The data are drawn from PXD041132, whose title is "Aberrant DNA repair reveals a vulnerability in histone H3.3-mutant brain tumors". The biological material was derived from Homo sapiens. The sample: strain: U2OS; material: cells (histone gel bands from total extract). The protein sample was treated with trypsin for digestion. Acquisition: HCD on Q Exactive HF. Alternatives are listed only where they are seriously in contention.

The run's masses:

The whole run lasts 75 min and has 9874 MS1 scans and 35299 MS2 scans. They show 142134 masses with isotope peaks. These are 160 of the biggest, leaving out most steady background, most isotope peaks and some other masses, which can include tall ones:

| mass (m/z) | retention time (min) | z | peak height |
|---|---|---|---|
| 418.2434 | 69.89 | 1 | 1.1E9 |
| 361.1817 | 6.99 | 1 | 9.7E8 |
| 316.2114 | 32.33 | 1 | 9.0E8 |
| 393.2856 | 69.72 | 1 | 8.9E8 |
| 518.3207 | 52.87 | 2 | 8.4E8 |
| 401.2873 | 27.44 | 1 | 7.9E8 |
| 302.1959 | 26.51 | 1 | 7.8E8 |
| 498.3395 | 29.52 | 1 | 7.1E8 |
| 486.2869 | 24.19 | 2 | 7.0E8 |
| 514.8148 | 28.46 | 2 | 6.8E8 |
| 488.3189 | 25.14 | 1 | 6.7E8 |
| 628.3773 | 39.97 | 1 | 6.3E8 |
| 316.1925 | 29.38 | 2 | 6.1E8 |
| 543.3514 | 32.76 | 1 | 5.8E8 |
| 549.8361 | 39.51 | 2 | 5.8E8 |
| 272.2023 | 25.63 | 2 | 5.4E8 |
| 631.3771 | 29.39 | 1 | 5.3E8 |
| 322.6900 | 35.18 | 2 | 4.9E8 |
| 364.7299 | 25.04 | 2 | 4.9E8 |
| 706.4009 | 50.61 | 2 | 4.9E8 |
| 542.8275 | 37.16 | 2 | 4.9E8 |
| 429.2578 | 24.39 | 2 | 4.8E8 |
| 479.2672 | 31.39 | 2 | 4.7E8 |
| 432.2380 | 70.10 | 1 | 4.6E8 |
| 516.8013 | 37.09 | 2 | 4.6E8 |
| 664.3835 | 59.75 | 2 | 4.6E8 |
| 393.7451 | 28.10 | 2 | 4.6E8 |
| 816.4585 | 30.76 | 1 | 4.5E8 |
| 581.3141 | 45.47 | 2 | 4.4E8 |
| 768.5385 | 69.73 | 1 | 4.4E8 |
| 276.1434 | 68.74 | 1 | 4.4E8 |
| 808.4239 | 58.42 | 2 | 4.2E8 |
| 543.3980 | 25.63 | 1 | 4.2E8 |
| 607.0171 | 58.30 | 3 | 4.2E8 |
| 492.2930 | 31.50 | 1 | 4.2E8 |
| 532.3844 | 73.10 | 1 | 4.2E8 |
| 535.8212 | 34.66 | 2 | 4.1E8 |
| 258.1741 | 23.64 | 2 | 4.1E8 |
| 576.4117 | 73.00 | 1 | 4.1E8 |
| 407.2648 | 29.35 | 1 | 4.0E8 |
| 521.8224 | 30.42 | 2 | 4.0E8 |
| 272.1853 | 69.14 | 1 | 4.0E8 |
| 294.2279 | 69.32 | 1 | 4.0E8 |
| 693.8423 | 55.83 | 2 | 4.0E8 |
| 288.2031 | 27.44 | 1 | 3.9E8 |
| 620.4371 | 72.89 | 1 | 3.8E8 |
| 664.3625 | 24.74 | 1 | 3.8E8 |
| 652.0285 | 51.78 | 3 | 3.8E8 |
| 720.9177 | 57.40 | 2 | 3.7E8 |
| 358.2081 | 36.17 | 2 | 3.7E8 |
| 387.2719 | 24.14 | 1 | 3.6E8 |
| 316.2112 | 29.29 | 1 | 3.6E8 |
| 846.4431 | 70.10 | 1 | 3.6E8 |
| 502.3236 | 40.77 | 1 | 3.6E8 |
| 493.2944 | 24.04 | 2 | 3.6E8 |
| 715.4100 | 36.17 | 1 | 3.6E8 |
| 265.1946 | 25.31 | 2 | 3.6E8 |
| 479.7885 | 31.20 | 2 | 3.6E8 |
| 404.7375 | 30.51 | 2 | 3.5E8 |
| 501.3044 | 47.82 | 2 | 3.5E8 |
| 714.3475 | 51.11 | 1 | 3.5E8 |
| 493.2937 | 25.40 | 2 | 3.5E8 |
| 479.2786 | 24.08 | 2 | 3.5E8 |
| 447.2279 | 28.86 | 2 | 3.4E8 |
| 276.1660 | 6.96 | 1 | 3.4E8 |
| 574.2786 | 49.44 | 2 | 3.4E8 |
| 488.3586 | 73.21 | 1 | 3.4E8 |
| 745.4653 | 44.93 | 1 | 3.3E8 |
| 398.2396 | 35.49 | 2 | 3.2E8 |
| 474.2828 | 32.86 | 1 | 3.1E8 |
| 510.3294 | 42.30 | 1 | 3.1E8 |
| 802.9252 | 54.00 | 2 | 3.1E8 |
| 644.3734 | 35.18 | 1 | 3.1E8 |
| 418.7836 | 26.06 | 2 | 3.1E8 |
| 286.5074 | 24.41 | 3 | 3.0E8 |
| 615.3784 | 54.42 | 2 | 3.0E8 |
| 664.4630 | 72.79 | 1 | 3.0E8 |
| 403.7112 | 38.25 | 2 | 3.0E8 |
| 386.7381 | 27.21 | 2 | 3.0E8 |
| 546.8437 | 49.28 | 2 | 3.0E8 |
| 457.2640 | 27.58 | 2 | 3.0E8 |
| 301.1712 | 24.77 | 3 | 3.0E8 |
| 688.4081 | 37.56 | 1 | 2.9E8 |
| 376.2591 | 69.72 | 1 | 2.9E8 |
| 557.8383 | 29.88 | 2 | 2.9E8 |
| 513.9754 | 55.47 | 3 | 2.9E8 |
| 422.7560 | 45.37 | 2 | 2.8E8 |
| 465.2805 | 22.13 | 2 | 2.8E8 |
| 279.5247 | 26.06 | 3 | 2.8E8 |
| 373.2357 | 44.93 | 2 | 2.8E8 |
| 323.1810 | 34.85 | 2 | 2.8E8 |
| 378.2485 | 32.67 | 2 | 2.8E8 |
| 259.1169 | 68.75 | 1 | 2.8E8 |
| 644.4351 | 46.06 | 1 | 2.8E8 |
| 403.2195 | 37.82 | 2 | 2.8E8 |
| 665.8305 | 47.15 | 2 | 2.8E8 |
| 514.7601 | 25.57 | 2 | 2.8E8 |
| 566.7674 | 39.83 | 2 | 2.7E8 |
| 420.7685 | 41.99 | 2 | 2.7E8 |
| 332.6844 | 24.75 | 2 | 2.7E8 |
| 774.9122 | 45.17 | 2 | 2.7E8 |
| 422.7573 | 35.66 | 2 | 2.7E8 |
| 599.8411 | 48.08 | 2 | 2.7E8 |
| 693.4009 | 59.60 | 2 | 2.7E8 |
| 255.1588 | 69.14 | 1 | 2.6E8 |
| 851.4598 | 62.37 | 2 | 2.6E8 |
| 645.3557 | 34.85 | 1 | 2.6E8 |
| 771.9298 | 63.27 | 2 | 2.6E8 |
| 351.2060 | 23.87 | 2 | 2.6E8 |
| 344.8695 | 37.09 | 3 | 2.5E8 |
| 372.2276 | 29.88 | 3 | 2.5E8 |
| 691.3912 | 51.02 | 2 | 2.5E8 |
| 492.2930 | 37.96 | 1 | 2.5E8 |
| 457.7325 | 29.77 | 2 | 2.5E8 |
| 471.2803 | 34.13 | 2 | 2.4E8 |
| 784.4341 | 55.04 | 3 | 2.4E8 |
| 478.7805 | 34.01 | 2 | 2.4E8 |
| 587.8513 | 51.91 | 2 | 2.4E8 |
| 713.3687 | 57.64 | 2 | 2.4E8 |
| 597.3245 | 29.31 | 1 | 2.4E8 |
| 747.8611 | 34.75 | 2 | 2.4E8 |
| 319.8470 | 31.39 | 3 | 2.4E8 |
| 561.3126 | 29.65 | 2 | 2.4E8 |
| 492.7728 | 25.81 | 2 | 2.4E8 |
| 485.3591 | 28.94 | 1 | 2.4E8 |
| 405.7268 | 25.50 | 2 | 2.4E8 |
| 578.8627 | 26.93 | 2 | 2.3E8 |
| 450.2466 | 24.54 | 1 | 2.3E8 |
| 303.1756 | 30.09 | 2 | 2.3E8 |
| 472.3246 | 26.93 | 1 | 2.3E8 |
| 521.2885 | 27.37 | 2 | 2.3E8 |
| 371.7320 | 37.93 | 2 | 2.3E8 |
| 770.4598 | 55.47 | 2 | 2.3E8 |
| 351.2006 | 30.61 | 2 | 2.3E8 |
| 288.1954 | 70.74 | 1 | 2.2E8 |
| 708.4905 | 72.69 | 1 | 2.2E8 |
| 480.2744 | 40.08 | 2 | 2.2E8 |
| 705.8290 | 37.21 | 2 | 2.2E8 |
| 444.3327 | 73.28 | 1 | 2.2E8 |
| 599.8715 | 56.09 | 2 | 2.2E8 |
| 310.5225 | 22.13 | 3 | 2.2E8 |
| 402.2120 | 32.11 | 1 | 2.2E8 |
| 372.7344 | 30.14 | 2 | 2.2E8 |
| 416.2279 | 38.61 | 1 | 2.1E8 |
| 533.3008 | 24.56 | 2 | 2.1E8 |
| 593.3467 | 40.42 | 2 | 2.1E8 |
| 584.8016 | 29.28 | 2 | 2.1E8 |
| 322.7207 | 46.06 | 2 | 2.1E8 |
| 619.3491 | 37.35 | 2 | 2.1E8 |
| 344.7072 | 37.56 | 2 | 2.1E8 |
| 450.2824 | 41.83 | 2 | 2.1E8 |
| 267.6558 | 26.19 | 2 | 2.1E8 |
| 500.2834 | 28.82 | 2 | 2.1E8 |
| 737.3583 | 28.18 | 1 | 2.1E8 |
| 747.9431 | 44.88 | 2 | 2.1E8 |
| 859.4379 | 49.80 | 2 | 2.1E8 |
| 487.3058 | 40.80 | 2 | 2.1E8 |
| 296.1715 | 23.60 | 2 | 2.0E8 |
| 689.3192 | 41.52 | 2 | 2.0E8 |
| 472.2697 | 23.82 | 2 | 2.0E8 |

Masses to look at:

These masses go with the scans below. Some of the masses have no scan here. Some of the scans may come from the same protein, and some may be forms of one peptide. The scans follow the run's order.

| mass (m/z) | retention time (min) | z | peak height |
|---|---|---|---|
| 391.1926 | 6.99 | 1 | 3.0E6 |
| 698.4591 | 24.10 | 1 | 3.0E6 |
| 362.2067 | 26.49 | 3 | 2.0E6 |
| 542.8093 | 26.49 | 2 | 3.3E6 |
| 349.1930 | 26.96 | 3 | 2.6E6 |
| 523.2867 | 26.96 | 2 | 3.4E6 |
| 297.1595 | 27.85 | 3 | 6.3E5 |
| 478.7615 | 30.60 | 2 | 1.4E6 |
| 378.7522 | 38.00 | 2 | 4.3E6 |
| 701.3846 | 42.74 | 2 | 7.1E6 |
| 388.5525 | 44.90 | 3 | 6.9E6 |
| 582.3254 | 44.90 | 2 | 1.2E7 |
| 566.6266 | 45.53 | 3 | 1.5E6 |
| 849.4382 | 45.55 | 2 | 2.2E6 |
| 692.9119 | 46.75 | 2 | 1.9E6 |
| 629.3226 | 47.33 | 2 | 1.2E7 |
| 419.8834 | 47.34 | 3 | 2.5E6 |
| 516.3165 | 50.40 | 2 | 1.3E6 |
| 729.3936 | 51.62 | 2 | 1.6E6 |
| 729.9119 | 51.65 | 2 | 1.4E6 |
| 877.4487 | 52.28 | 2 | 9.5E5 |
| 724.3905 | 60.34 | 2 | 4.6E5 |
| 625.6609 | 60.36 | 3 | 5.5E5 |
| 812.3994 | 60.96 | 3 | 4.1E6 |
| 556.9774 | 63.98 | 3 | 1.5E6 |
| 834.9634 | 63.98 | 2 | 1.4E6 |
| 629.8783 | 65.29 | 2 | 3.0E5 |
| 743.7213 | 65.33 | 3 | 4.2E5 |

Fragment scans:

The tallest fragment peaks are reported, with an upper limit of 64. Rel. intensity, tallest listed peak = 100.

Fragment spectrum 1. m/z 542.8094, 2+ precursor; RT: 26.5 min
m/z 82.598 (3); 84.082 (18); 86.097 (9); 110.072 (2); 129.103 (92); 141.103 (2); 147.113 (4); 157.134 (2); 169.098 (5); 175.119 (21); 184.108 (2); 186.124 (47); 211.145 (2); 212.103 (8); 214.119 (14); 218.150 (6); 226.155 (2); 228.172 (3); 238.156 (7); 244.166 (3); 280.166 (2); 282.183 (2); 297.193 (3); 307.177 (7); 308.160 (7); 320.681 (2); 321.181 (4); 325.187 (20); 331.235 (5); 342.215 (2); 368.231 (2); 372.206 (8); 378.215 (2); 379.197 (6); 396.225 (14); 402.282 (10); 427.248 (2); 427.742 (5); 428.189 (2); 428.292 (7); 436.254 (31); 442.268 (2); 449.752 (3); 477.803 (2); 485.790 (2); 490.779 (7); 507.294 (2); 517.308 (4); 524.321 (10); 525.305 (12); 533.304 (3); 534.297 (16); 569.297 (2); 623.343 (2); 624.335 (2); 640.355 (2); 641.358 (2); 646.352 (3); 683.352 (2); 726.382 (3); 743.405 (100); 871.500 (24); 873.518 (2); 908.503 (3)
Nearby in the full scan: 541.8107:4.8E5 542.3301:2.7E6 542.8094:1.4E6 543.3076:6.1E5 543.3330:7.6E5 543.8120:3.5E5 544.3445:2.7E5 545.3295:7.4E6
Leading candidate: NVKPEDVKR [high]
Source protein: Mitochondrial-processing peptidase subunit alpha (PMPCA, Q10713)
Fragment ions: 84.082 -> imm K-NH3; 175.119 -> y1; 186.124 -> a2; 214.119 -> b2; 226.155 -> KP internal; 228.172 -> VK internal; 325.187 -> b3-NH3; 342.215 -> b3; 372.206 -> y6^2+; 402.282 -> y3; 427.248 -> y7-H2O^2+; 427.742 -> y7-NH3^2+; 436.254 -> y7^2+; 485.790 -> y8^2+; 517.308 -> y4; 534.297 -> parent-NH3^2+; 569.297 -> PEDVK internal; 646.352 -> y5; 726.382 -> y6-NH3; 743.405 -> y6; 871.500 -> y7

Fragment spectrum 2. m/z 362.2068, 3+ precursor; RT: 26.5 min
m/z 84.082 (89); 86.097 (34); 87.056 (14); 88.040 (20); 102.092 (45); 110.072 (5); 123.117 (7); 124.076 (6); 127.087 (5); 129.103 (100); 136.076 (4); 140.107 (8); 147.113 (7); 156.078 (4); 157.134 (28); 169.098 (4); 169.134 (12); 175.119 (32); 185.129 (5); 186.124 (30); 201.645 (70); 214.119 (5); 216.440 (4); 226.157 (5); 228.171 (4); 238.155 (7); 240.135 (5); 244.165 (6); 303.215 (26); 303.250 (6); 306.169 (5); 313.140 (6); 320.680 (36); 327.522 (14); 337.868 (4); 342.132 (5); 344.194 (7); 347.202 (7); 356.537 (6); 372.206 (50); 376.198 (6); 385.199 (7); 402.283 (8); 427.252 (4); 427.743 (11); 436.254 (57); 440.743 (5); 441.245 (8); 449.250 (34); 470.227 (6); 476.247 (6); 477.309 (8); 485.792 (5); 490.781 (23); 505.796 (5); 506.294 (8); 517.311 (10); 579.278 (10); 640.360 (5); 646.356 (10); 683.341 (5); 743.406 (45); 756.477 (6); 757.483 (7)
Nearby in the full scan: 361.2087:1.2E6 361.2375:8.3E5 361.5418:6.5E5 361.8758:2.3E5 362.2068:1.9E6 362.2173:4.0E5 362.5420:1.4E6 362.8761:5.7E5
Same neutral mass as scan 1, at another charge and at about the same time. Shared peaks include that scan's y1, y3, y4, y5, y6, y6^2+, y7^2+ and y8^2+.
Leading candidate: NVKPEDVKR [fairly high]
Source protein: Mitochondrial-processing peptidase subunit alpha (PMPCA, Q10713)
Fragment ions: 84.082 -> imm K-NH3; 87.056 -> a1; 88.040 -> imm D; 175.119 -> y1; 186.124 -> a2; 201.645 -> y3^2+; 214.119 -> b2; 303.215 -> y2; 342.132 -> PED internal; 356.537 -> parent-NH3^3+; 372.206 -> y6^2+; 402.283 -> y3; 427.252 -> y7-H2O^2+; 427.743 -> y7-NH3^2+; 436.254 -> y7^2+; 470.227 -> KPED internal; 485.792 -> y8^2+; 517.311 -> y4; 646.356 -> y5; 683.341 -> b6; 743.406 -> y6

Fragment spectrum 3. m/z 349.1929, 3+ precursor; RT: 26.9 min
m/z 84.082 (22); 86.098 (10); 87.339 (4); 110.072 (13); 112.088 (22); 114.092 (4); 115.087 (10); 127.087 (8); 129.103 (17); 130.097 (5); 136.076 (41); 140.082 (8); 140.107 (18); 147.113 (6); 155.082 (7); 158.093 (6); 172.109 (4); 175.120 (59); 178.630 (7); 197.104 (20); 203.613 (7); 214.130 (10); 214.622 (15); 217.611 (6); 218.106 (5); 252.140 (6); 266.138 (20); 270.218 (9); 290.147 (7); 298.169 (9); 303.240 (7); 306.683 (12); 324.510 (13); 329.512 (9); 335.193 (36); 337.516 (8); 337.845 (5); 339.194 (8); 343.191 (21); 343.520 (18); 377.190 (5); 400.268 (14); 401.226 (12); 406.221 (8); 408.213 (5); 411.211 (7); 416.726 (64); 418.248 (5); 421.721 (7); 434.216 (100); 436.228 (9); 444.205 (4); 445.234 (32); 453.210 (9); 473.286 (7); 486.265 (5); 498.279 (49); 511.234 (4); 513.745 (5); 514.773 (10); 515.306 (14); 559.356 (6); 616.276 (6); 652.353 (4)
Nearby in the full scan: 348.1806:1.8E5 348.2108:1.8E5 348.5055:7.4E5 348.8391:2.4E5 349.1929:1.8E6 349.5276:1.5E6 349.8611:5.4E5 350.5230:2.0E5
Leading candidate: GRYGPPSRR [high]
Source protein: Serine/arginine-rich splicing factor 1 (SRSF1, Q07955)
Fragment ions: 112.088 -> imm R-NH3; 127.087 -> GP-CO internal; 136.076 -> imm Y; 155.082 -> GP internal; 158.093 -> y1-NH3; 175.120 -> y1; 197.104 -> b2-NH3; 214.130 -> b2; 217.611 -> b4^2+; 266.138 -> b5^2+; 298.169 -> y5-NH3^2+; 306.683 -> y5^2+; 335.193 -> y6^2+; 343.191 -> parent-H2O^3+; 343.520 -> parent-NH3^3+; 377.190 -> b3; 401.226 -> y3-NH3; 406.221 -> a4; 408.213 -> y7-NH3^2+; 416.726 -> y7^2+; 418.248 -> y3; 434.216 -> b4; 436.228 -> b8^2+; 486.265 -> y8-NH3^2+; 498.279 -> y4-NH3; 515.306 -> y4; 652.353 -> y6-NH3

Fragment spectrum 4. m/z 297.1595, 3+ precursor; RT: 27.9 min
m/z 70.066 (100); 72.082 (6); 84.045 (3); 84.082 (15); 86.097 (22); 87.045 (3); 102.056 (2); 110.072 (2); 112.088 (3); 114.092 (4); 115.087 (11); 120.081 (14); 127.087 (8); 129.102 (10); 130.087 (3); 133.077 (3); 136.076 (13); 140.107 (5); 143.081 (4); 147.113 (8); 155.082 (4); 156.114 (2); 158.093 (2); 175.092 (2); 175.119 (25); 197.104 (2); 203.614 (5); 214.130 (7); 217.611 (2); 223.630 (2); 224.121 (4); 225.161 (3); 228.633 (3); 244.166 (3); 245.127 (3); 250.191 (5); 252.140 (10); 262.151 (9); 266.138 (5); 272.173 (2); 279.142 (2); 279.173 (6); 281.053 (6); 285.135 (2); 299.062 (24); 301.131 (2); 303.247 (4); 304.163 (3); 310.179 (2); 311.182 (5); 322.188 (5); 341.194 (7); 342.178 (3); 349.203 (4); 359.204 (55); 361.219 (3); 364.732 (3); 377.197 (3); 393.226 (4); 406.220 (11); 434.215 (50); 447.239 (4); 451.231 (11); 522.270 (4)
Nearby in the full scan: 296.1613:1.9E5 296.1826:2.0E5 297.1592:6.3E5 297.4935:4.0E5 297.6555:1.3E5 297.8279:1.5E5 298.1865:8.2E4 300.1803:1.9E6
Relative to scan 3, the neutral mass is about 156.10 Da lighter. The peaks in common include scan 3's b2, b3, b4, b4^2+, b5^2+ and y1. Shifted by that mass, divided by the ion's charge: scan 3's y3 to 262.151 (y2 here), y4 to 359.204 (y3 here), y5^2+ to 228.633 (y4^2+ here).
Leading candidate: GRYGPPSR [high]
Source protein: Serine/arginine-rich splicing factor 1 (SRSF1, Q07955)
Fragment ions: 70.066 -> imm P; 112.088 -> imm R-NH3; 127.087 -> GP-CO internal; 136.076 -> imm Y; 155.082 -> GP internal; 158.093 -> y1-NH3; 175.119 -> y1; 197.104 -> b2-NH3; 214.130 -> b2; 217.611 -> b4^2+; 228.633 -> y4^2+; 245.127 -> y2-NH3; 262.151 -> y2; 266.138 -> b5^2+; 341.194 -> y3-H2O; 342.178 -> y3-NH3; 349.203 -> a3; 359.204 -> y3; 377.197 -> b3; 406.220 -> a4; 434.215 -> b4

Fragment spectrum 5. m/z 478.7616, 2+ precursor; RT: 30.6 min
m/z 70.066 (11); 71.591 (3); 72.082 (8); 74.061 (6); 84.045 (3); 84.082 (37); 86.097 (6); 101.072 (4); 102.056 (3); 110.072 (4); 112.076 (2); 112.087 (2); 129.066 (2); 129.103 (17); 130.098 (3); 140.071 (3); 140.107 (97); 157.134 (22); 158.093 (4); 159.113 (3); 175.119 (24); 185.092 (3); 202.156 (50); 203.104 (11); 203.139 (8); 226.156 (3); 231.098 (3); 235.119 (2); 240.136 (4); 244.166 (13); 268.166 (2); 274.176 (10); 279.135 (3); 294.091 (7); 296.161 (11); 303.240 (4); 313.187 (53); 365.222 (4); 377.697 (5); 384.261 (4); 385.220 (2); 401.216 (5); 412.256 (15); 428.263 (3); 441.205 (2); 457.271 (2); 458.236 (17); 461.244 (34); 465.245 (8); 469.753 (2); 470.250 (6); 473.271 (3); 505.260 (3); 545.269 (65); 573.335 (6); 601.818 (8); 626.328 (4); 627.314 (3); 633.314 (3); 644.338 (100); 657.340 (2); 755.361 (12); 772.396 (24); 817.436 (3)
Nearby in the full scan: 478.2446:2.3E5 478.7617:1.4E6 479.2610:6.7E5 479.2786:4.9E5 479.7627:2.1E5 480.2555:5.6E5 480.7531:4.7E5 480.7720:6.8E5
Leading candidate: K[Propionyl]QVSGPER [fairly high]
Source protein: Alpha-crystallin B chain (CRYAB, P02511)
Fragment ions: 70.066 -> imm P; 72.082 -> imm V; 84.045 -> imm E-H2O; 101.072 -> imm Q; 102.056 -> imm E; 112.087 -> imm R-NH3; 157.134 -> a1; 158.093 -> y1-NH3; 175.119 -> y1; 296.161 -> b2-NH3; 313.187 -> b2; 377.697 -> y7-H2O^2+; 384.261 -> a3; 401.216 -> y3; 412.256 -> b3; 441.205 -> y4-NH3; 458.236 -> y4; 469.753 -> parent-H2O^2+; 470.250 -> parent-NH3^2+; 545.269 -> y5; 626.328 -> y6-H2O; 627.314 -> y6-NH3; 644.338 -> y6; 772.396 -> y7

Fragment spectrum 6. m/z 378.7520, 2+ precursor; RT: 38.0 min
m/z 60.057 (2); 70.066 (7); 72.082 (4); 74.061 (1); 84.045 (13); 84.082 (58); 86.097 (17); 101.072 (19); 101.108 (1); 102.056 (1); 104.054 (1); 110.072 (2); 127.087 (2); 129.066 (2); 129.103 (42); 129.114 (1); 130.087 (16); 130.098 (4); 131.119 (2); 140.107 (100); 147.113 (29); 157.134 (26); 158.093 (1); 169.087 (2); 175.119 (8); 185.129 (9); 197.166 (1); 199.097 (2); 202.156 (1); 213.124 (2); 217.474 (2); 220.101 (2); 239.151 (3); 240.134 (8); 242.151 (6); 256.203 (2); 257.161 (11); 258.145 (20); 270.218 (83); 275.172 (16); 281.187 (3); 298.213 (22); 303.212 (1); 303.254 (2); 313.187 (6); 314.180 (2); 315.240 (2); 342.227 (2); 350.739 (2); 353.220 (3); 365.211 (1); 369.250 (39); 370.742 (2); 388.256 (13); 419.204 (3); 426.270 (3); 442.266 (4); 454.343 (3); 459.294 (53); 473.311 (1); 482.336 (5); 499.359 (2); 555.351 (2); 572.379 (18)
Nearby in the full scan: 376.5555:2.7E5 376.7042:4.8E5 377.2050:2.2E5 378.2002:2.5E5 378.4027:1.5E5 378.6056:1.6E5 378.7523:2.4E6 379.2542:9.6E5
Leading candidate: AIIALQK [medium]
Source protein: Ubiquitin-associated protein 1-like (UBAP1L, F5GYI3), if the peptide is right
Fragment ions: 84.045 -> imm Q-NH3; 84.082 -> imm K-NH3; 86.097 -> imm L/I; 101.072 -> imm Q; 101.108 -> imm K; 129.103 -> y1-H2O; 130.087 -> y1-NH3; 147.113 -> y1; 157.134 -> a2; 185.129 -> b2; 242.151 -> LQ internal; 257.161 -> y2-H2O; 258.145 -> y2-NH3; 270.218 -> a3; 275.172 -> y2; 298.213 -> b3; 313.187 -> ALQ internal; 369.250 -> b4; 388.256 -> y3; 426.270 -> IALQ internal; 442.266 -> y4-NH3; 454.343 -> a5; 459.294 -> y4; 482.336 -> b5; 555.351 -> y5-NH3; 572.379 -> y5

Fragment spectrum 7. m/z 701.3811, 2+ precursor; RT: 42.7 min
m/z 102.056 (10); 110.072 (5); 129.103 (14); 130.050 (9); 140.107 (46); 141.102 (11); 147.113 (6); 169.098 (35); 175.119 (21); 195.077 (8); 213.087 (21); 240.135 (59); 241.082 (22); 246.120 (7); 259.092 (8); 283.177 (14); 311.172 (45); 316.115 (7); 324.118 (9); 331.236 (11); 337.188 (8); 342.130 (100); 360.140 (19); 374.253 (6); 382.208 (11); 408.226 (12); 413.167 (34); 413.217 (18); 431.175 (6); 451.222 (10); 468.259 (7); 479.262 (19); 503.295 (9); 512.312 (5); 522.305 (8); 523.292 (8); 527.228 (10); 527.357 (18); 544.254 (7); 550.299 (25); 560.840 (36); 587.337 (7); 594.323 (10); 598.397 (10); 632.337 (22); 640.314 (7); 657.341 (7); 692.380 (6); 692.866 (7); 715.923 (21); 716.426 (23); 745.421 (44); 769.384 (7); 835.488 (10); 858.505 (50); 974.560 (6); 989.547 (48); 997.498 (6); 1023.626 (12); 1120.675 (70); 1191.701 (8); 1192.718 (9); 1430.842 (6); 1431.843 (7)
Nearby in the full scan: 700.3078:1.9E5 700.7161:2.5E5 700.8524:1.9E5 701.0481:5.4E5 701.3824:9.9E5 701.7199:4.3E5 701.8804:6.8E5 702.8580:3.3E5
Leading candidate: GGNK[Propionyl]MIIEEAKR [fairly high]
Source protein: T-complex protein 1 subunit epsilon (CCT5, P48643)
Fragment ions: 102.056 -> imm E; 175.119 -> y1; 374.253 -> y3; 413.217 -> b4; 503.295 -> y4; 527.228 -> b5-NH3; 544.254 -> b5; 587.337 -> y9^2+; 632.337 -> y5; 640.314 -> b6-NH3; 657.341 -> b6; 692.380 -> parent-H2O^2+; 692.866 -> parent-NH3^2+; 745.421 -> y6; 858.505 -> y7; 989.547 -> y8

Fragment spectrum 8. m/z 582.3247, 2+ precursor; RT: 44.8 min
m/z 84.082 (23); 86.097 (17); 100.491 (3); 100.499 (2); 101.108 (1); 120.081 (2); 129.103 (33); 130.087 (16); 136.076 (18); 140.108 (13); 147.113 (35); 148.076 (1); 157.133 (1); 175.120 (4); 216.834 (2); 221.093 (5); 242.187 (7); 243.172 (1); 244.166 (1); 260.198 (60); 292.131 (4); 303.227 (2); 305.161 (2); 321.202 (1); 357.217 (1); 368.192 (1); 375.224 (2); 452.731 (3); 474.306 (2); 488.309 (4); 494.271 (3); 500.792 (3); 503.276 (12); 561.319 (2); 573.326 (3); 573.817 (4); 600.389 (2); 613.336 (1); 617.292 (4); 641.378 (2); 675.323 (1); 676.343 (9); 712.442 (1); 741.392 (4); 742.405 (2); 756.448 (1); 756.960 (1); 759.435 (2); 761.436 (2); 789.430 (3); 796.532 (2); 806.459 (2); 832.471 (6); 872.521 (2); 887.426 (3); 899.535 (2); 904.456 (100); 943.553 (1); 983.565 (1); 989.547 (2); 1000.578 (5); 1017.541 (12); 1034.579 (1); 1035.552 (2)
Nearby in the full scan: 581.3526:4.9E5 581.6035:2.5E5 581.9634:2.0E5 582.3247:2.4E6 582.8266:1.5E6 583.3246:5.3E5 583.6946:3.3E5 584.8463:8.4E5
Leading candidate: YGAIRDIDLK [high]
Source protein: Serine/arginine-rich splicing factor 1 (SRSF1, Q07955)
Fragment ions: 84.082 -> imm K-NH3; 86.097 -> imm L/I; 101.108 -> imm K; 129.103 -> y1-H2O; 130.087 -> y1-NH3; 136.076 -> imm Y; 147.113 -> y1; 221.093 -> b2; 242.187 -> y2-H2O; 243.172 -> y2-NH3; 260.198 -> y2; 292.131 -> b3; 357.217 -> y3-H2O; 375.224 -> y3; 452.731 -> b8^2+; 488.309 -> y4; 500.792 -> y9^2+; 561.319 -> b5; 573.326 -> parent-H2O^2+; 573.817 -> parent-NH3^2+; 676.343 -> b6; 742.405 -> y6-NH3; 759.435 -> y6; 761.436 -> a7; 789.430 -> b7; 872.521 -> y7; 887.426 -> b8-NH3; 904.456 -> b8; 943.553 -> y8; 983.565 -> y9-NH3; 989.547 -> a9; 1000.578 -> y9; 1017.541 -> b9

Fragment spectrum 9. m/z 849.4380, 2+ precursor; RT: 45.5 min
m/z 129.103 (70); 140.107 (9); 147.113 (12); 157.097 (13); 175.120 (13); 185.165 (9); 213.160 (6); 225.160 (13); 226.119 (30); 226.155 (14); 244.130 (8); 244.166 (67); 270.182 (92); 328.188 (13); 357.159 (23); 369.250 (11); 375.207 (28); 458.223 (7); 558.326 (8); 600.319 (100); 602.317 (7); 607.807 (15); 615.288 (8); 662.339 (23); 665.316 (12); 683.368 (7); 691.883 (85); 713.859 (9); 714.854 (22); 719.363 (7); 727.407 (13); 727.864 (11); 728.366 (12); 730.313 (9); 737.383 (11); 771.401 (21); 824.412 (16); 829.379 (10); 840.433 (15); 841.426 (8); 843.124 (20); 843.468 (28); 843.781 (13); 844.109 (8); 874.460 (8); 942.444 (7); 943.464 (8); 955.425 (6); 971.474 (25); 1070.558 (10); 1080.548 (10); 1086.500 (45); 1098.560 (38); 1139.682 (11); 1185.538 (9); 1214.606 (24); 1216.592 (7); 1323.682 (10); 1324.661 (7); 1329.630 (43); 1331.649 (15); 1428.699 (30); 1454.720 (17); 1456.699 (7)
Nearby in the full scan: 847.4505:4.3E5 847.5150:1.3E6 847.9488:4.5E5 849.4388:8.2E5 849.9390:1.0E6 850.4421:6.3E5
Leading candidate: GVIVDKDFSHPQMPK [high]
Source protein: T-complex protein 1 subunit epsilon (CCT5, P48643)
Fragment ions: 129.103 -> a2; 147.113 -> y1; 157.097 -> b2; 185.165 -> VI-CO internal; 213.160 -> VI internal; 226.119 -> PQ internal; 226.155 -> y2-H2O; 244.130 -> DK internal; 244.166 -> y2; 270.182 -> b3; 328.188 -> IVD internal; 357.159 -> PQM internal; 369.250 -> b4; 375.207 -> y3; 458.223 -> VDKD internal; 600.319 -> y5; 607.807 -> y10^2+; 662.339 -> b12^2+; 665.316 -> y11^2+; 714.854 -> y12^2+; 727.407 -> b7; 727.864 -> b13^2+; 728.366 -> b13^2+ 13C; 737.383 -> y6; 771.401 -> y13^2+; 824.412 -> y7; 840.433 -> parent-H2O^2+; 874.460 -> b8; 971.474 -> y8; 1080.548 -> b10-H2O; 1086.500 -> y9; 1098.560 -> b10; 1214.606 -> y10; 1323.682 -> b12; 1329.630 -> y11; 1428.699 -> y12; 1454.720 -> b13

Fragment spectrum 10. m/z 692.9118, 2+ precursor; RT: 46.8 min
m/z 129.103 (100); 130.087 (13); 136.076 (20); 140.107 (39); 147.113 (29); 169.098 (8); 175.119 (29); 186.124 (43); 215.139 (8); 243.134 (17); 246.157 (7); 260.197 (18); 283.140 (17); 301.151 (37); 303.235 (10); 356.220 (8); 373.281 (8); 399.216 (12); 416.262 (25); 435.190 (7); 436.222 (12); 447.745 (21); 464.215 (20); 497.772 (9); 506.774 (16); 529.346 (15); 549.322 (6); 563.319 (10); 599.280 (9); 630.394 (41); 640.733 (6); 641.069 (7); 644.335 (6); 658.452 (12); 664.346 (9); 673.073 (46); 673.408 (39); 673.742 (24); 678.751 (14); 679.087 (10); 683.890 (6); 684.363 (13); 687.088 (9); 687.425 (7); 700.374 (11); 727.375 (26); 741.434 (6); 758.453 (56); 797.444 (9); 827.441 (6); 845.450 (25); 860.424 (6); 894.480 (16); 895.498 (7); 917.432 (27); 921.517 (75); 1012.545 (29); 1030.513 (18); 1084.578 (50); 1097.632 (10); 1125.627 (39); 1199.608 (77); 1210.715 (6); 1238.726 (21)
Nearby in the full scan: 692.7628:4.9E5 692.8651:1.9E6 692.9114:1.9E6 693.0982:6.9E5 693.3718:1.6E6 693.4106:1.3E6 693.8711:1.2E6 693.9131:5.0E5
Leading candidate: VGGRLEDTK[Propionyl]LIK [low]
Source protein: T-complex protein 1 subunit epsilon (CCT5, P48643), if the peptide is right
Fragment ions: 129.103 -> a2; 130.087 -> y1-NH3; 147.113 -> y1; 186.124 -> a3; 260.197 -> y2; 373.281 -> y3; 497.772 -> b9-H2O^2+; 506.774 -> b9^2+; 563.319 -> b10^2+; 658.452 -> y5; 727.375 -> b7; 1012.545 -> b9; 1097.632 -> a10; 1125.627 -> b10; 1210.715 -> y10-H2O

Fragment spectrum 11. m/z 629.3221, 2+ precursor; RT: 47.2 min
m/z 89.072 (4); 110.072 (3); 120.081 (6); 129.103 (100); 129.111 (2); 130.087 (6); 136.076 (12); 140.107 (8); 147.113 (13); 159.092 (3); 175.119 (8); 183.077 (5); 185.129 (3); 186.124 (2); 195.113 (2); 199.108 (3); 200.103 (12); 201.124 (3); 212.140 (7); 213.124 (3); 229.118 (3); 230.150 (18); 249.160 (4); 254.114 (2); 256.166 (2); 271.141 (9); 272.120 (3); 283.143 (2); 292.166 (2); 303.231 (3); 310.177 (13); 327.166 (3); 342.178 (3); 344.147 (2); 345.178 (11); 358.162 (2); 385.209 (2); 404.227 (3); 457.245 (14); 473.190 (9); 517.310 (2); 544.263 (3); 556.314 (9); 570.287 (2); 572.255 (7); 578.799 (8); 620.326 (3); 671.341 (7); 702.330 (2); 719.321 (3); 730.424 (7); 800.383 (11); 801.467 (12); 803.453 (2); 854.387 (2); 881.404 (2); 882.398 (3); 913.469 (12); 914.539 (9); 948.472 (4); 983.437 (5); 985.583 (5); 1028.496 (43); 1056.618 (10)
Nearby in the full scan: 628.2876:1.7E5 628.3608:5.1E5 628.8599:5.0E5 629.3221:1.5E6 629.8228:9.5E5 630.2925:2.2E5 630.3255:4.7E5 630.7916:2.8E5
Leading candidate: TKDIEDVFYK [high]
Source protein: Serine/arginine-rich splicing factor 1 (SRSF1, Q07955)
Fragment ions: 120.081 -> imm F; 129.103 -> y1-H2O; 130.087 -> y1-NH3; 136.076 -> imm Y; 147.113 -> y1; 201.124 -> DI-CO internal; 212.140 -> b2-H2O; 213.124 -> b2-NH3; 229.118 -> DI internal; 230.150 -> b2; 292.166 -> y2-H2O; 310.177 -> y2; 327.166 -> b3-H2O; 344.147 -> EDV internal; 345.178 -> b3; 358.162 -> DIE internal; 457.245 -> y3; 473.190 -> DIED internal; 556.314 -> y4; 578.799 -> y9^2+; 671.341 -> y5; 702.330 -> b6; 800.383 -> y6; 913.469 -> y7; 948.472 -> b8; 1028.496 -> y8
Probable co-eluting peptide: AQAALAVNISAAR, charge 2, m/z 628.36; its peaks: 175.119 -> y1; 200.103 -> b2; 271.141 -> b3; 342.178 -> b4; 404.227 -> y4; 517.310 -> y5; 730.424 -> y7; 914.539 -> y9; 985.583 -> y10; 1056.618 -> y11

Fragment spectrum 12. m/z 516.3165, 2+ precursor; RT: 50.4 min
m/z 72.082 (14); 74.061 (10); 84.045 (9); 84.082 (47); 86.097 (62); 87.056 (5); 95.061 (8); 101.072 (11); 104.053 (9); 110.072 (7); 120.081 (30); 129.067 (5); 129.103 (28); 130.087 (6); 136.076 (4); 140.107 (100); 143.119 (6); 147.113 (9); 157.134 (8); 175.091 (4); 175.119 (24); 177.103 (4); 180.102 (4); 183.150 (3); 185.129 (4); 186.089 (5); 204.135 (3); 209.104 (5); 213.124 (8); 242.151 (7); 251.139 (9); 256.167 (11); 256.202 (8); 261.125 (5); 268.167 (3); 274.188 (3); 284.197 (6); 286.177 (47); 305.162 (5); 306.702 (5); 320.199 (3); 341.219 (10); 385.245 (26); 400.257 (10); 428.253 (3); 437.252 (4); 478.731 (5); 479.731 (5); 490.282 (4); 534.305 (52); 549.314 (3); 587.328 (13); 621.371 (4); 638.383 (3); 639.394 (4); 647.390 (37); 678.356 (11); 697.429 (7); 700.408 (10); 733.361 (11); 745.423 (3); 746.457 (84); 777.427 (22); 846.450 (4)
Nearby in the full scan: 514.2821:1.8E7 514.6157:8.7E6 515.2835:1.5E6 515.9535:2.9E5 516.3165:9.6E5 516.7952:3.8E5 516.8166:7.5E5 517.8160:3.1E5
Leading candidate: TK[Propionyl]VIPYVR [fairly high]
Source protein: Alpha-S2-casein (CSN1S2, P02663, Bos taurus), a common contaminant
Fragment ions: 72.082 -> imm V; 74.061 -> a1; 86.097 -> imm L/I; 136.076 -> imm Y; 175.119 -> y1; 256.202 -> K[Propionyl]V-CO internal; 261.125 -> PY internal; 268.167 -> b2-H2O; 274.188 -> y2; 284.197 -> K[Propionyl]V internal; 286.177 -> b2; 385.245 -> b3; 437.252 -> y3; 534.305 -> y4; 647.390 -> y5; 746.457 -> y6

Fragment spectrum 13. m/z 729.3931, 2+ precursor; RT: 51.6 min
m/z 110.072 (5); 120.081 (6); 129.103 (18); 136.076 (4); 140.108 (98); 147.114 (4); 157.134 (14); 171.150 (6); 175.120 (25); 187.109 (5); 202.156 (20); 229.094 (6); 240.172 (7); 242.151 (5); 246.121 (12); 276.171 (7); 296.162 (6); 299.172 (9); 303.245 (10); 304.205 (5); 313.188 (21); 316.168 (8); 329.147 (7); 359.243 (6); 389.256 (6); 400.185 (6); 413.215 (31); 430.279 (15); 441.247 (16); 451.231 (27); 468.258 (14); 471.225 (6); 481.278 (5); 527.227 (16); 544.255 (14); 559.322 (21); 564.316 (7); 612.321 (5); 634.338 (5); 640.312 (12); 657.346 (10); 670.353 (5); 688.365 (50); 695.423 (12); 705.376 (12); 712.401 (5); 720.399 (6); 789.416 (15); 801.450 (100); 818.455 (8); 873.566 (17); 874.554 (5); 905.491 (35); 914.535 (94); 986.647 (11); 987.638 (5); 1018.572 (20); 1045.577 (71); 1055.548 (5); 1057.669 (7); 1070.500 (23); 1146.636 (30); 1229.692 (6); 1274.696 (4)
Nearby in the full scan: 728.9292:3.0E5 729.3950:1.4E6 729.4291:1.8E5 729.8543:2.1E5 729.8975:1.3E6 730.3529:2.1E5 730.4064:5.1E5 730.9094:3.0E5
Compared with scan 7, the neutral mass is about 56.02 Da heavier. Recurring here: that scan's b4, b5, b6 and y1. Moved by the same mass: scan 7's y3 to 430.279, y4 to 559.322, y5 to 688.365, y6 to 801.450, y7 to 914.535.
Leading candidate: GGNK[Propionyl]MIIEEAK[Propionyl]R [fairly high]
Source protein: T-complex protein 1 subunit epsilon (CCT5, P48643)
Fragment ions: 175.120 -> y1; 229.094 -> b3; 299.172 -> NK[Propionyl] internal; 316.168 -> K[Propionyl]M internal; 359.243 -> y2; 413.215 -> b4; 430.279 -> y3; 527.227 -> b5-NH3; 544.255 -> b5; 559.322 -> y4; 640.312 -> b6-NH3; 657.346 -> b6; 670.353 -> y5-H2O; 688.365 -> y5; 801.450 -> y6; 914.535 -> y7; 1045.577 -> y8; 1229.692 -> y9

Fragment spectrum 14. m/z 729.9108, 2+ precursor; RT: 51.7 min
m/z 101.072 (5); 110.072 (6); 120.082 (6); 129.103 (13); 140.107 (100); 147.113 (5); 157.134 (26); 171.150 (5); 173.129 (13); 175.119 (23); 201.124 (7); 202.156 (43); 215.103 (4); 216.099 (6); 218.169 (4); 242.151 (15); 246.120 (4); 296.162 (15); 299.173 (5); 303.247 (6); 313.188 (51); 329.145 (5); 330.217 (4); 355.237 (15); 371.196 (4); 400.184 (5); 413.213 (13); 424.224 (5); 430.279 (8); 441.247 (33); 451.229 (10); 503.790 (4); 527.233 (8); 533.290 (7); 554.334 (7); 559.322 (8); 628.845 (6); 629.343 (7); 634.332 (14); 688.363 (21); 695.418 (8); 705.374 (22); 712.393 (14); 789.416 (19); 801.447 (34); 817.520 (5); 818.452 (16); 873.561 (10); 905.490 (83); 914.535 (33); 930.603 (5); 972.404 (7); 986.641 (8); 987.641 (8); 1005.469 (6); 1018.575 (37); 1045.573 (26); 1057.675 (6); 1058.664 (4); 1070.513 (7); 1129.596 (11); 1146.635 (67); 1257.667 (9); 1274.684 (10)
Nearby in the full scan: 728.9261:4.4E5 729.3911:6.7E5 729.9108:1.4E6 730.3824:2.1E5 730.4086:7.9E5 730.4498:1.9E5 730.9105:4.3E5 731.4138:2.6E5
Leading candidate: K[Propionyl]QQISLATQMVR [fairly high]
Source protein: T-complex protein 1 subunit epsilon (CCT5, P48643)
Fragment ions: 101.072 -> imm Q; 157.134 -> a1; 173.129 -> IS-CO internal; 175.119 -> y1; 201.124 -> IS internal; 242.151 -> QI internal; 296.162 -> b2-NH3; 313.188 -> b2; 424.224 -> b3-NH3; 441.247 -> b3; 533.290 -> y4; 554.334 -> b4; 628.845 -> y11-H2O^2+; 629.343 -> y11-NH3^2+; 634.332 -> y5; 705.374 -> y6; 818.452 -> y7; 905.490 -> y8; 1018.575 -> y9; 1129.596 -> y10-NH3; 1146.635 -> y10; 1257.667 -> y11-NH3; 1274.684 -> y11

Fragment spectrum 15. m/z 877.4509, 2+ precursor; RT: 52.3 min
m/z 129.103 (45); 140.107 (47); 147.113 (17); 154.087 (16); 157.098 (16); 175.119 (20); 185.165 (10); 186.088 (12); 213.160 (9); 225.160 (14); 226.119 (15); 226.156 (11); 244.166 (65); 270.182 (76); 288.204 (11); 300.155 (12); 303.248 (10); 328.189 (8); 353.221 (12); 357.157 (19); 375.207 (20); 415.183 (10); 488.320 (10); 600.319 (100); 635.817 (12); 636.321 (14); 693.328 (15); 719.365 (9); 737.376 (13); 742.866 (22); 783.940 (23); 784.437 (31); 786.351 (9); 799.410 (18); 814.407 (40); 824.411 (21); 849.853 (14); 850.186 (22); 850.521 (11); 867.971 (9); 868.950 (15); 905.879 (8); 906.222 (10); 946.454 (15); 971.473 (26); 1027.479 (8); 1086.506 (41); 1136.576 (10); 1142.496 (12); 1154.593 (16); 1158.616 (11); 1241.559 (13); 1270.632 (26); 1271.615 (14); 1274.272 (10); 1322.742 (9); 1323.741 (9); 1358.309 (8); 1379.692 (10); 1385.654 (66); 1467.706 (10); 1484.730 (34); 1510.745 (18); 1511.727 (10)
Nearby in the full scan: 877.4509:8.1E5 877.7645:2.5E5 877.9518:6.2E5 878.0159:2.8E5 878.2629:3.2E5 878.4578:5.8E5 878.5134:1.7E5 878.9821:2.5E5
Relative to scan 9, the neutral mass is about 56.03 Da heavier. Recurring here: scan 9's y1, y2, y3, y5, y6, y7, y8 and y9. Shifted by that mass, divided by the ion's charge: scan 9's b10 to 1154.593, b12 to 1379.692, b13 to 1510.745, y10 to 1270.632, y10^2+ to 635.817.
Leading candidate: GVIVDK[Propionyl]DFSHPQMPK [fairly high]
Source protein: T-complex protein 1 subunit epsilon (CCT5, P48643)
Fragment ions: 129.103 -> a2; 147.113 -> y1; 157.098 -> b2; 185.165 -> VI-CO internal; 213.160 -> VI internal; 226.119 -> PQ internal; 226.156 -> y2-H2O; 244.166 -> y2; 270.182 -> b3; 300.155 -> DK[Propionyl] internal; 328.189 -> IVD internal; 357.157 -> PQM internal; 375.207 -> y3; 415.183 -> DK[Propionyl]D internal; 600.319 -> y5; 635.817 -> y10^2+; 636.321 -> y10^2+ 13C; 693.328 -> y11^2+; 737.376 -> y6; 742.866 -> y12^2+; 799.410 -> y13^2+; 824.411 -> y7; 971.473 -> y8; 1086.506 -> y9; 1136.576 -> b10-H2O; 1154.593 -> b10; 1270.632 -> y10; 1379.692 -> b12; 1385.654 -> y11; 1467.706 -> y12-NH3; 1484.730 -> y12; 1510.745 -> b13

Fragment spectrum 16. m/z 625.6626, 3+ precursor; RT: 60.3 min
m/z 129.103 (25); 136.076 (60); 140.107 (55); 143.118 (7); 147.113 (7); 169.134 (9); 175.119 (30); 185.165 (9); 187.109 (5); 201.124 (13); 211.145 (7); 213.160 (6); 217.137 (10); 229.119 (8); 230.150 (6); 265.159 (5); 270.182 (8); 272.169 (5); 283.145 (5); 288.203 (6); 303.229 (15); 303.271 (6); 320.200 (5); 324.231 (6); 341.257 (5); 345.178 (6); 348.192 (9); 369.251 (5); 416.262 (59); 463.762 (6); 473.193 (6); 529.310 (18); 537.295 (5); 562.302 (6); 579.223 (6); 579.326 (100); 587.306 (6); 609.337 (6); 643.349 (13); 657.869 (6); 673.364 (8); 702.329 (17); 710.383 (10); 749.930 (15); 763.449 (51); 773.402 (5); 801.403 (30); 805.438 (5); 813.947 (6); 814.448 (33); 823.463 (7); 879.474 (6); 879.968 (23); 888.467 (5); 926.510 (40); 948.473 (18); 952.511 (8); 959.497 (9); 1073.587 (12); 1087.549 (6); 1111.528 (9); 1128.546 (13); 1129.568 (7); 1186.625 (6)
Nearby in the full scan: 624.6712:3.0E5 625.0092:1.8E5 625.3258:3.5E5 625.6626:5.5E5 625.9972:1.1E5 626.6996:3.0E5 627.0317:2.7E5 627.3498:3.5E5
Leading candidate: TKDIEDVFYK[Propionyl]YGAIR via the M+1 peak [fairly high]
Source protein: Serine/arginine-rich splicing factor 1 (SRSF1, Q07955)
Fragment ions: 136.076 -> imm Y; 175.119 -> y1; 201.124 -> DI-CO internal; 229.119 -> DI internal; 230.150 -> b2; 288.203 -> y2; 320.200 -> YK[Propionyl]-CO internal; 345.178 -> b3; 348.192 -> YK[Propionyl] internal; 416.262 -> y4; 463.762 -> y7^2+; 537.295 -> y8^2+; 562.302 -> y5-NH3; 579.326 -> y5; 587.306 -> b5; 702.329 -> b6; 763.449 -> y6; 773.402 -> a7; 801.403 -> b7; 926.510 -> y7; 948.473 -> b8; 1073.587 -> y8; 1111.528 -> b9

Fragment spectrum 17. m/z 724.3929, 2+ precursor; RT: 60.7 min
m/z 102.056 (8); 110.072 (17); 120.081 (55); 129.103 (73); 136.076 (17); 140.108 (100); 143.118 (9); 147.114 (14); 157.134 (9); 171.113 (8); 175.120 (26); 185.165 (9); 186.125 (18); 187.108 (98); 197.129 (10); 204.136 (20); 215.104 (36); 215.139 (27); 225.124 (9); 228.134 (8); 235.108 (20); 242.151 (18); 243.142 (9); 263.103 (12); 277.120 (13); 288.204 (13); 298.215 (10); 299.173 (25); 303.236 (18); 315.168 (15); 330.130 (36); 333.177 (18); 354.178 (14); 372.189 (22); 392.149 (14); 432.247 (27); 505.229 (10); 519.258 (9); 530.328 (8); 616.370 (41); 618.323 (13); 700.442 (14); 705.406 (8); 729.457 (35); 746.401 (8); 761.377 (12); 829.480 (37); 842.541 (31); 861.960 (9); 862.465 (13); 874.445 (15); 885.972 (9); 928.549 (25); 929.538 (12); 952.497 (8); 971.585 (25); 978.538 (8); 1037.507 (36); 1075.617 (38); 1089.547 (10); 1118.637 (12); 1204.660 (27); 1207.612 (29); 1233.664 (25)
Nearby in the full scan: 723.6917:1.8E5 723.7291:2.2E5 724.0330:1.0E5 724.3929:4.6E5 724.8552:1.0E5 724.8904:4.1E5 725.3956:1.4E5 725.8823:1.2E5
Leading candidate: DVDFELIK[Propionyl]VEGK [fairly high]
Source protein: T-complex protein 1 subunit epsilon (CCT5, P48643)
Fragment ions: 102.056 -> imm E; 120.081 -> imm F; 129.103 -> y1-H2O; 147.114 -> y1; 186.125 -> y2-H2O; 187.108 -> a2; 204.136 -> y2; 215.104 -> b2; 315.168 -> y3-H2O; 330.130 -> b3; 333.177 -> y3; 392.149 -> DFE internal; 432.247 -> y4; 505.229 -> DFEL internal; 616.370 -> y5; 729.457 -> y6; 842.541 -> y7; 971.585 -> y8; 1118.637 -> y9; 1233.664 -> y10

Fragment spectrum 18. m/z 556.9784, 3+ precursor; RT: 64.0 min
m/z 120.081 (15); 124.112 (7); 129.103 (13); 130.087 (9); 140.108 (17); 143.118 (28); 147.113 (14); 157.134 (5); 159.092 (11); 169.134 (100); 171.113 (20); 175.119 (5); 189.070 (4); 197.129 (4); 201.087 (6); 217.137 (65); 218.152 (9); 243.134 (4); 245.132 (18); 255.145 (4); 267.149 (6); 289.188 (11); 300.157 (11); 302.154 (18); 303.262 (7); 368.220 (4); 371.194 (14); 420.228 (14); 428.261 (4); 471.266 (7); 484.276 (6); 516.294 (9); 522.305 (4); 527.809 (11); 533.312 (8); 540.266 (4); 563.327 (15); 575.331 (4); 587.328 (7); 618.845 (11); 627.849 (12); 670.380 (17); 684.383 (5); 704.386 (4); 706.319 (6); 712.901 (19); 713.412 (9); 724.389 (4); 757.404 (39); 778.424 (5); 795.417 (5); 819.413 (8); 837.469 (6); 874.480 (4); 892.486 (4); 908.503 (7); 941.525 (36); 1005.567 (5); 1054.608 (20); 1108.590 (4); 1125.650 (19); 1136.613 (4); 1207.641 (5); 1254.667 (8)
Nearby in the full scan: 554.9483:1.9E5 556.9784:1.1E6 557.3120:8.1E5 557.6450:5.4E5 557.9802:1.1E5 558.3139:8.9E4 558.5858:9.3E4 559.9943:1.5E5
Leading candidate: LMGLEALK[Propionyl]SHIMAAK [fairly high]
Source protein: T-complex protein 1 subunit epsilon (CCT5, P48643)
Fragment ions: 129.103 -> y1-H2O; 130.087 -> y1-NH3; 143.118 -> GL-CO internal; 147.113 -> y1; 171.113 -> GL internal; 189.070 -> MG internal; 201.087 -> EA internal; 217.137 -> a2; 218.152 -> y2; 243.134 -> LE internal; 245.132 -> b2; 289.188 -> y3; 300.157 -> GLE internal; 302.154 -> b3; 371.194 -> GLEA internal; 420.228 -> y4; 471.266 -> y8^2+; 522.305 -> LK[Propionyl]SH internal; 527.809 -> y9^2+; 533.312 -> y5; 563.327 -> y10^2+; 618.845 -> y11-H2O^2+; 627.849 -> y11^2+; 684.383 -> y12^2+; 704.386 -> y13-NH3^2+; 712.901 -> y13^2+; 757.404 -> y7; 778.424 -> y14^2+; 941.525 -> y8; 1054.608 -> y9; 1125.650 -> y10; 1136.613 -> b10

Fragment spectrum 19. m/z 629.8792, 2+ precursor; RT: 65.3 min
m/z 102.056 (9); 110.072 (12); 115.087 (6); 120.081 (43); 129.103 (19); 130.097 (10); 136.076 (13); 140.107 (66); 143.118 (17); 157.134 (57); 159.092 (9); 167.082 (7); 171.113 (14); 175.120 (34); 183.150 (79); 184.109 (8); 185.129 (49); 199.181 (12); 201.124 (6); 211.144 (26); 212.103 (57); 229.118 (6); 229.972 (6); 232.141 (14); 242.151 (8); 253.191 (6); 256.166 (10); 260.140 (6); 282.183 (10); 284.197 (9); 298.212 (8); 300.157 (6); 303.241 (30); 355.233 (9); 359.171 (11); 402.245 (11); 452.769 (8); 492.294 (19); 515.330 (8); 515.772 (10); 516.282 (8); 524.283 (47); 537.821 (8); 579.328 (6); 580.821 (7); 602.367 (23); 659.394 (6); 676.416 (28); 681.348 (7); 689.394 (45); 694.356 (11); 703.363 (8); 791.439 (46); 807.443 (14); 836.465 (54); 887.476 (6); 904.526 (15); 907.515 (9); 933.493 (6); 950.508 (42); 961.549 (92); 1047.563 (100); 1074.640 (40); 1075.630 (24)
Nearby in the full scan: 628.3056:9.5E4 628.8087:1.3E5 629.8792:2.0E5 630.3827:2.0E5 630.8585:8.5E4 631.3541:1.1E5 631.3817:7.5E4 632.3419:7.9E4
Leading candidate: ALLGLDK[Propionyl]FLGR [fairly high]
Source protein: Rab11 family-interacting protein 1 (RAB11FIP1, Q6WKZ4)
Fragment ions: 120.081 -> imm F; 157.134 -> a2; 175.120 -> y1; 185.129 -> b2; 232.141 -> y2; 284.197 -> LLG internal; 298.212 -> b3; 355.233 -> b4; 452.769 -> y7^2+; 492.294 -> y4; 537.821 -> y9^2+; 659.394 -> y5-NH3; 676.416 -> y5; 791.439 -> y6; 904.526 -> y7; 961.549 -> y8; 1074.640 -> y9

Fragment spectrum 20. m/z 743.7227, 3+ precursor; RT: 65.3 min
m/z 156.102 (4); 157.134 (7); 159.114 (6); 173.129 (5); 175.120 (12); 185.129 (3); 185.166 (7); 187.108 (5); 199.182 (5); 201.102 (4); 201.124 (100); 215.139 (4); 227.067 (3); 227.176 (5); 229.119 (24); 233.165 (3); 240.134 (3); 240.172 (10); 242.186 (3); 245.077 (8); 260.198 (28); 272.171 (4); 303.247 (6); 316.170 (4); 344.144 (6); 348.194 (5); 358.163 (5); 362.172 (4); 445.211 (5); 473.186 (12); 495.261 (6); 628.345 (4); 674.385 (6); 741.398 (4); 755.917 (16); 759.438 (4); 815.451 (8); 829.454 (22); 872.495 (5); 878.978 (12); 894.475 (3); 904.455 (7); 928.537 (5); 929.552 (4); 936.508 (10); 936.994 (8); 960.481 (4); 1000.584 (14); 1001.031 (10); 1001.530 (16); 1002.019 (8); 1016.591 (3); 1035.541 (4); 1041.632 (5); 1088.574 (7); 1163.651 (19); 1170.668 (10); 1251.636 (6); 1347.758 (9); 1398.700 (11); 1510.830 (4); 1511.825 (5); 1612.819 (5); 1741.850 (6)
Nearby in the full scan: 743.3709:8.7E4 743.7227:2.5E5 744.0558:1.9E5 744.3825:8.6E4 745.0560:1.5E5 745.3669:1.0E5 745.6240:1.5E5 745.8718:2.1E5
Relative to scan 8, this peptide measures about 1065.51 Da heavier. Recurring here: scan 8's y2, y6 and y9. Shifted by that mass: scan 8's b6 to 1741.850 (b14 here).
Leading candidate: DIEDVFYK[Propionyl]YGAIRDIDLK [fairly high]
Source protein: Serine/arginine-rich splicing factor 1 (SRSF1, Q07955)
Fragment ions: 157.134 -> AI-CO internal; 185.129 -> AI internal; 201.124 -> a2; 227.067 -> ED-H2O internal; 229.119 -> b2; 242.186 -> y2-H2O; 245.077 -> ED internal; 260.198 -> y2; 344.144 -> EDV internal; 348.194 -> YK[Propionyl] internal; 358.163 -> b3; 362.172 -> DVF internal; 473.186 -> b4; 495.261 -> FYK[Propionyl] internal; 674.385 -> y11^2+; 755.917 -> y12^2+; 759.438 -> y6; 829.454 -> y13^2+; 878.978 -> y14^2+; 936.508 -> y15^2+; 1000.584 -> y9; 1001.031 -> y16^2+; 1001.530 -> y16^2+ 13C; 1163.651 -> y10; 1347.758 -> y11; 1510.830 -> y12; 1511.825 -> y12 13C; 1741.850 -> b14

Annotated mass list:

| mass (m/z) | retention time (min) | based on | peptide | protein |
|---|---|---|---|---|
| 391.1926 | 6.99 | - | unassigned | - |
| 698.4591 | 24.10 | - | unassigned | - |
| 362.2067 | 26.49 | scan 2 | NVKPEDVKR | PMPCA |
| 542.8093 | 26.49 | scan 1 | NVKPEDVKR | PMPCA |
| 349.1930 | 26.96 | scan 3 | GRYGPPSRR | SRSF1 |
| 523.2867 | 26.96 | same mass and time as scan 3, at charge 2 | GRYGPPSRR | SRSF1 |
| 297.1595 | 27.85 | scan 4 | GRYGPPSR | SRSF1 |
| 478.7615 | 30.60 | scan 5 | K[Propionyl]QVSGPER | CRYAB |
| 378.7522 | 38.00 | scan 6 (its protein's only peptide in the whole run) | AIIALQK (uncertain) | UBAP1L, if the peptide is right (rests on one peptide) |
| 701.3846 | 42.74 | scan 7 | GGNK[Propionyl]MIIEEAKR | CCT5 |
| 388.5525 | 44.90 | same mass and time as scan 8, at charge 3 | YGAIRDIDLK | SRSF1 |
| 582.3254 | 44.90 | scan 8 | YGAIRDIDLK | SRSF1 |
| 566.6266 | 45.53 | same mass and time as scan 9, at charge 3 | GVIVDKDFSHPQMPK | CCT5 |
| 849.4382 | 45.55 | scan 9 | GVIVDKDFSHPQMPK | CCT5 |
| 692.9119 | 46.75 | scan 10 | VGGRLEDTK[Propionyl]LIK (only a guess) | CCT5, if the peptide is right |
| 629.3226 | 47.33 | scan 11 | TKDIEDVFYK | SRSF1 |
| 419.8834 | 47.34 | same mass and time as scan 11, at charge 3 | TKDIEDVFYK | SRSF1 |
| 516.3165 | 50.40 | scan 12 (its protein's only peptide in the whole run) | TK[Propionyl]VIPYVR | CSN1S2 of Bos taurus, a contaminant (rests on one peptide) |
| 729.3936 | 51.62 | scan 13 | GGNK[Propionyl]MIIEEAK[Propionyl]R | CCT5 |
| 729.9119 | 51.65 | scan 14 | K[Propionyl]QQISLATQMVR | CCT5 |
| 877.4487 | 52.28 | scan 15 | GVIVDK[Propionyl]DFSHPQMPK | CCT5 |
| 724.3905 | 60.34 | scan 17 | DVDFELIK[Propionyl]VEGK | CCT5 |
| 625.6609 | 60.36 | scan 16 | TKDIEDVFYK[Propionyl]YGAIR via the M+1 peak | SRSF1 |
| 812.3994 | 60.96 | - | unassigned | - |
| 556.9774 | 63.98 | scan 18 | LMGLEALK[Propionyl]SHIMAAK | CCT5 |
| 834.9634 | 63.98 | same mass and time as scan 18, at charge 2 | LMGLEALK[Propionyl]SHIMAAK | CCT5 |
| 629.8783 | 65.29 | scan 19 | ALLGLDK[Propionyl]FLGR | RAB11FIP1 |
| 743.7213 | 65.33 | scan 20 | DIEDVFYK[Propionyl]YGAIRDIDLK | SRSF1 |

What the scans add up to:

- Scans 3, 4, 8, 11, 16 and 20: 6 peptides of Serine/arginine-rich splicing factor 1 (SRSF1, Q07955). These scans cover residues 29-48 and 110-118 of its 248 residues.
- Scans 7, 9, 13, 14, 15, 17 and 18: 5 peptides of T-complex protein 1 subunit epsilon (CCT5, P48643). These scans cover residues 28-42, 203-214, 227-241, 389-400 and 514-525 of its 541 residues. Scan 10 may belong here too.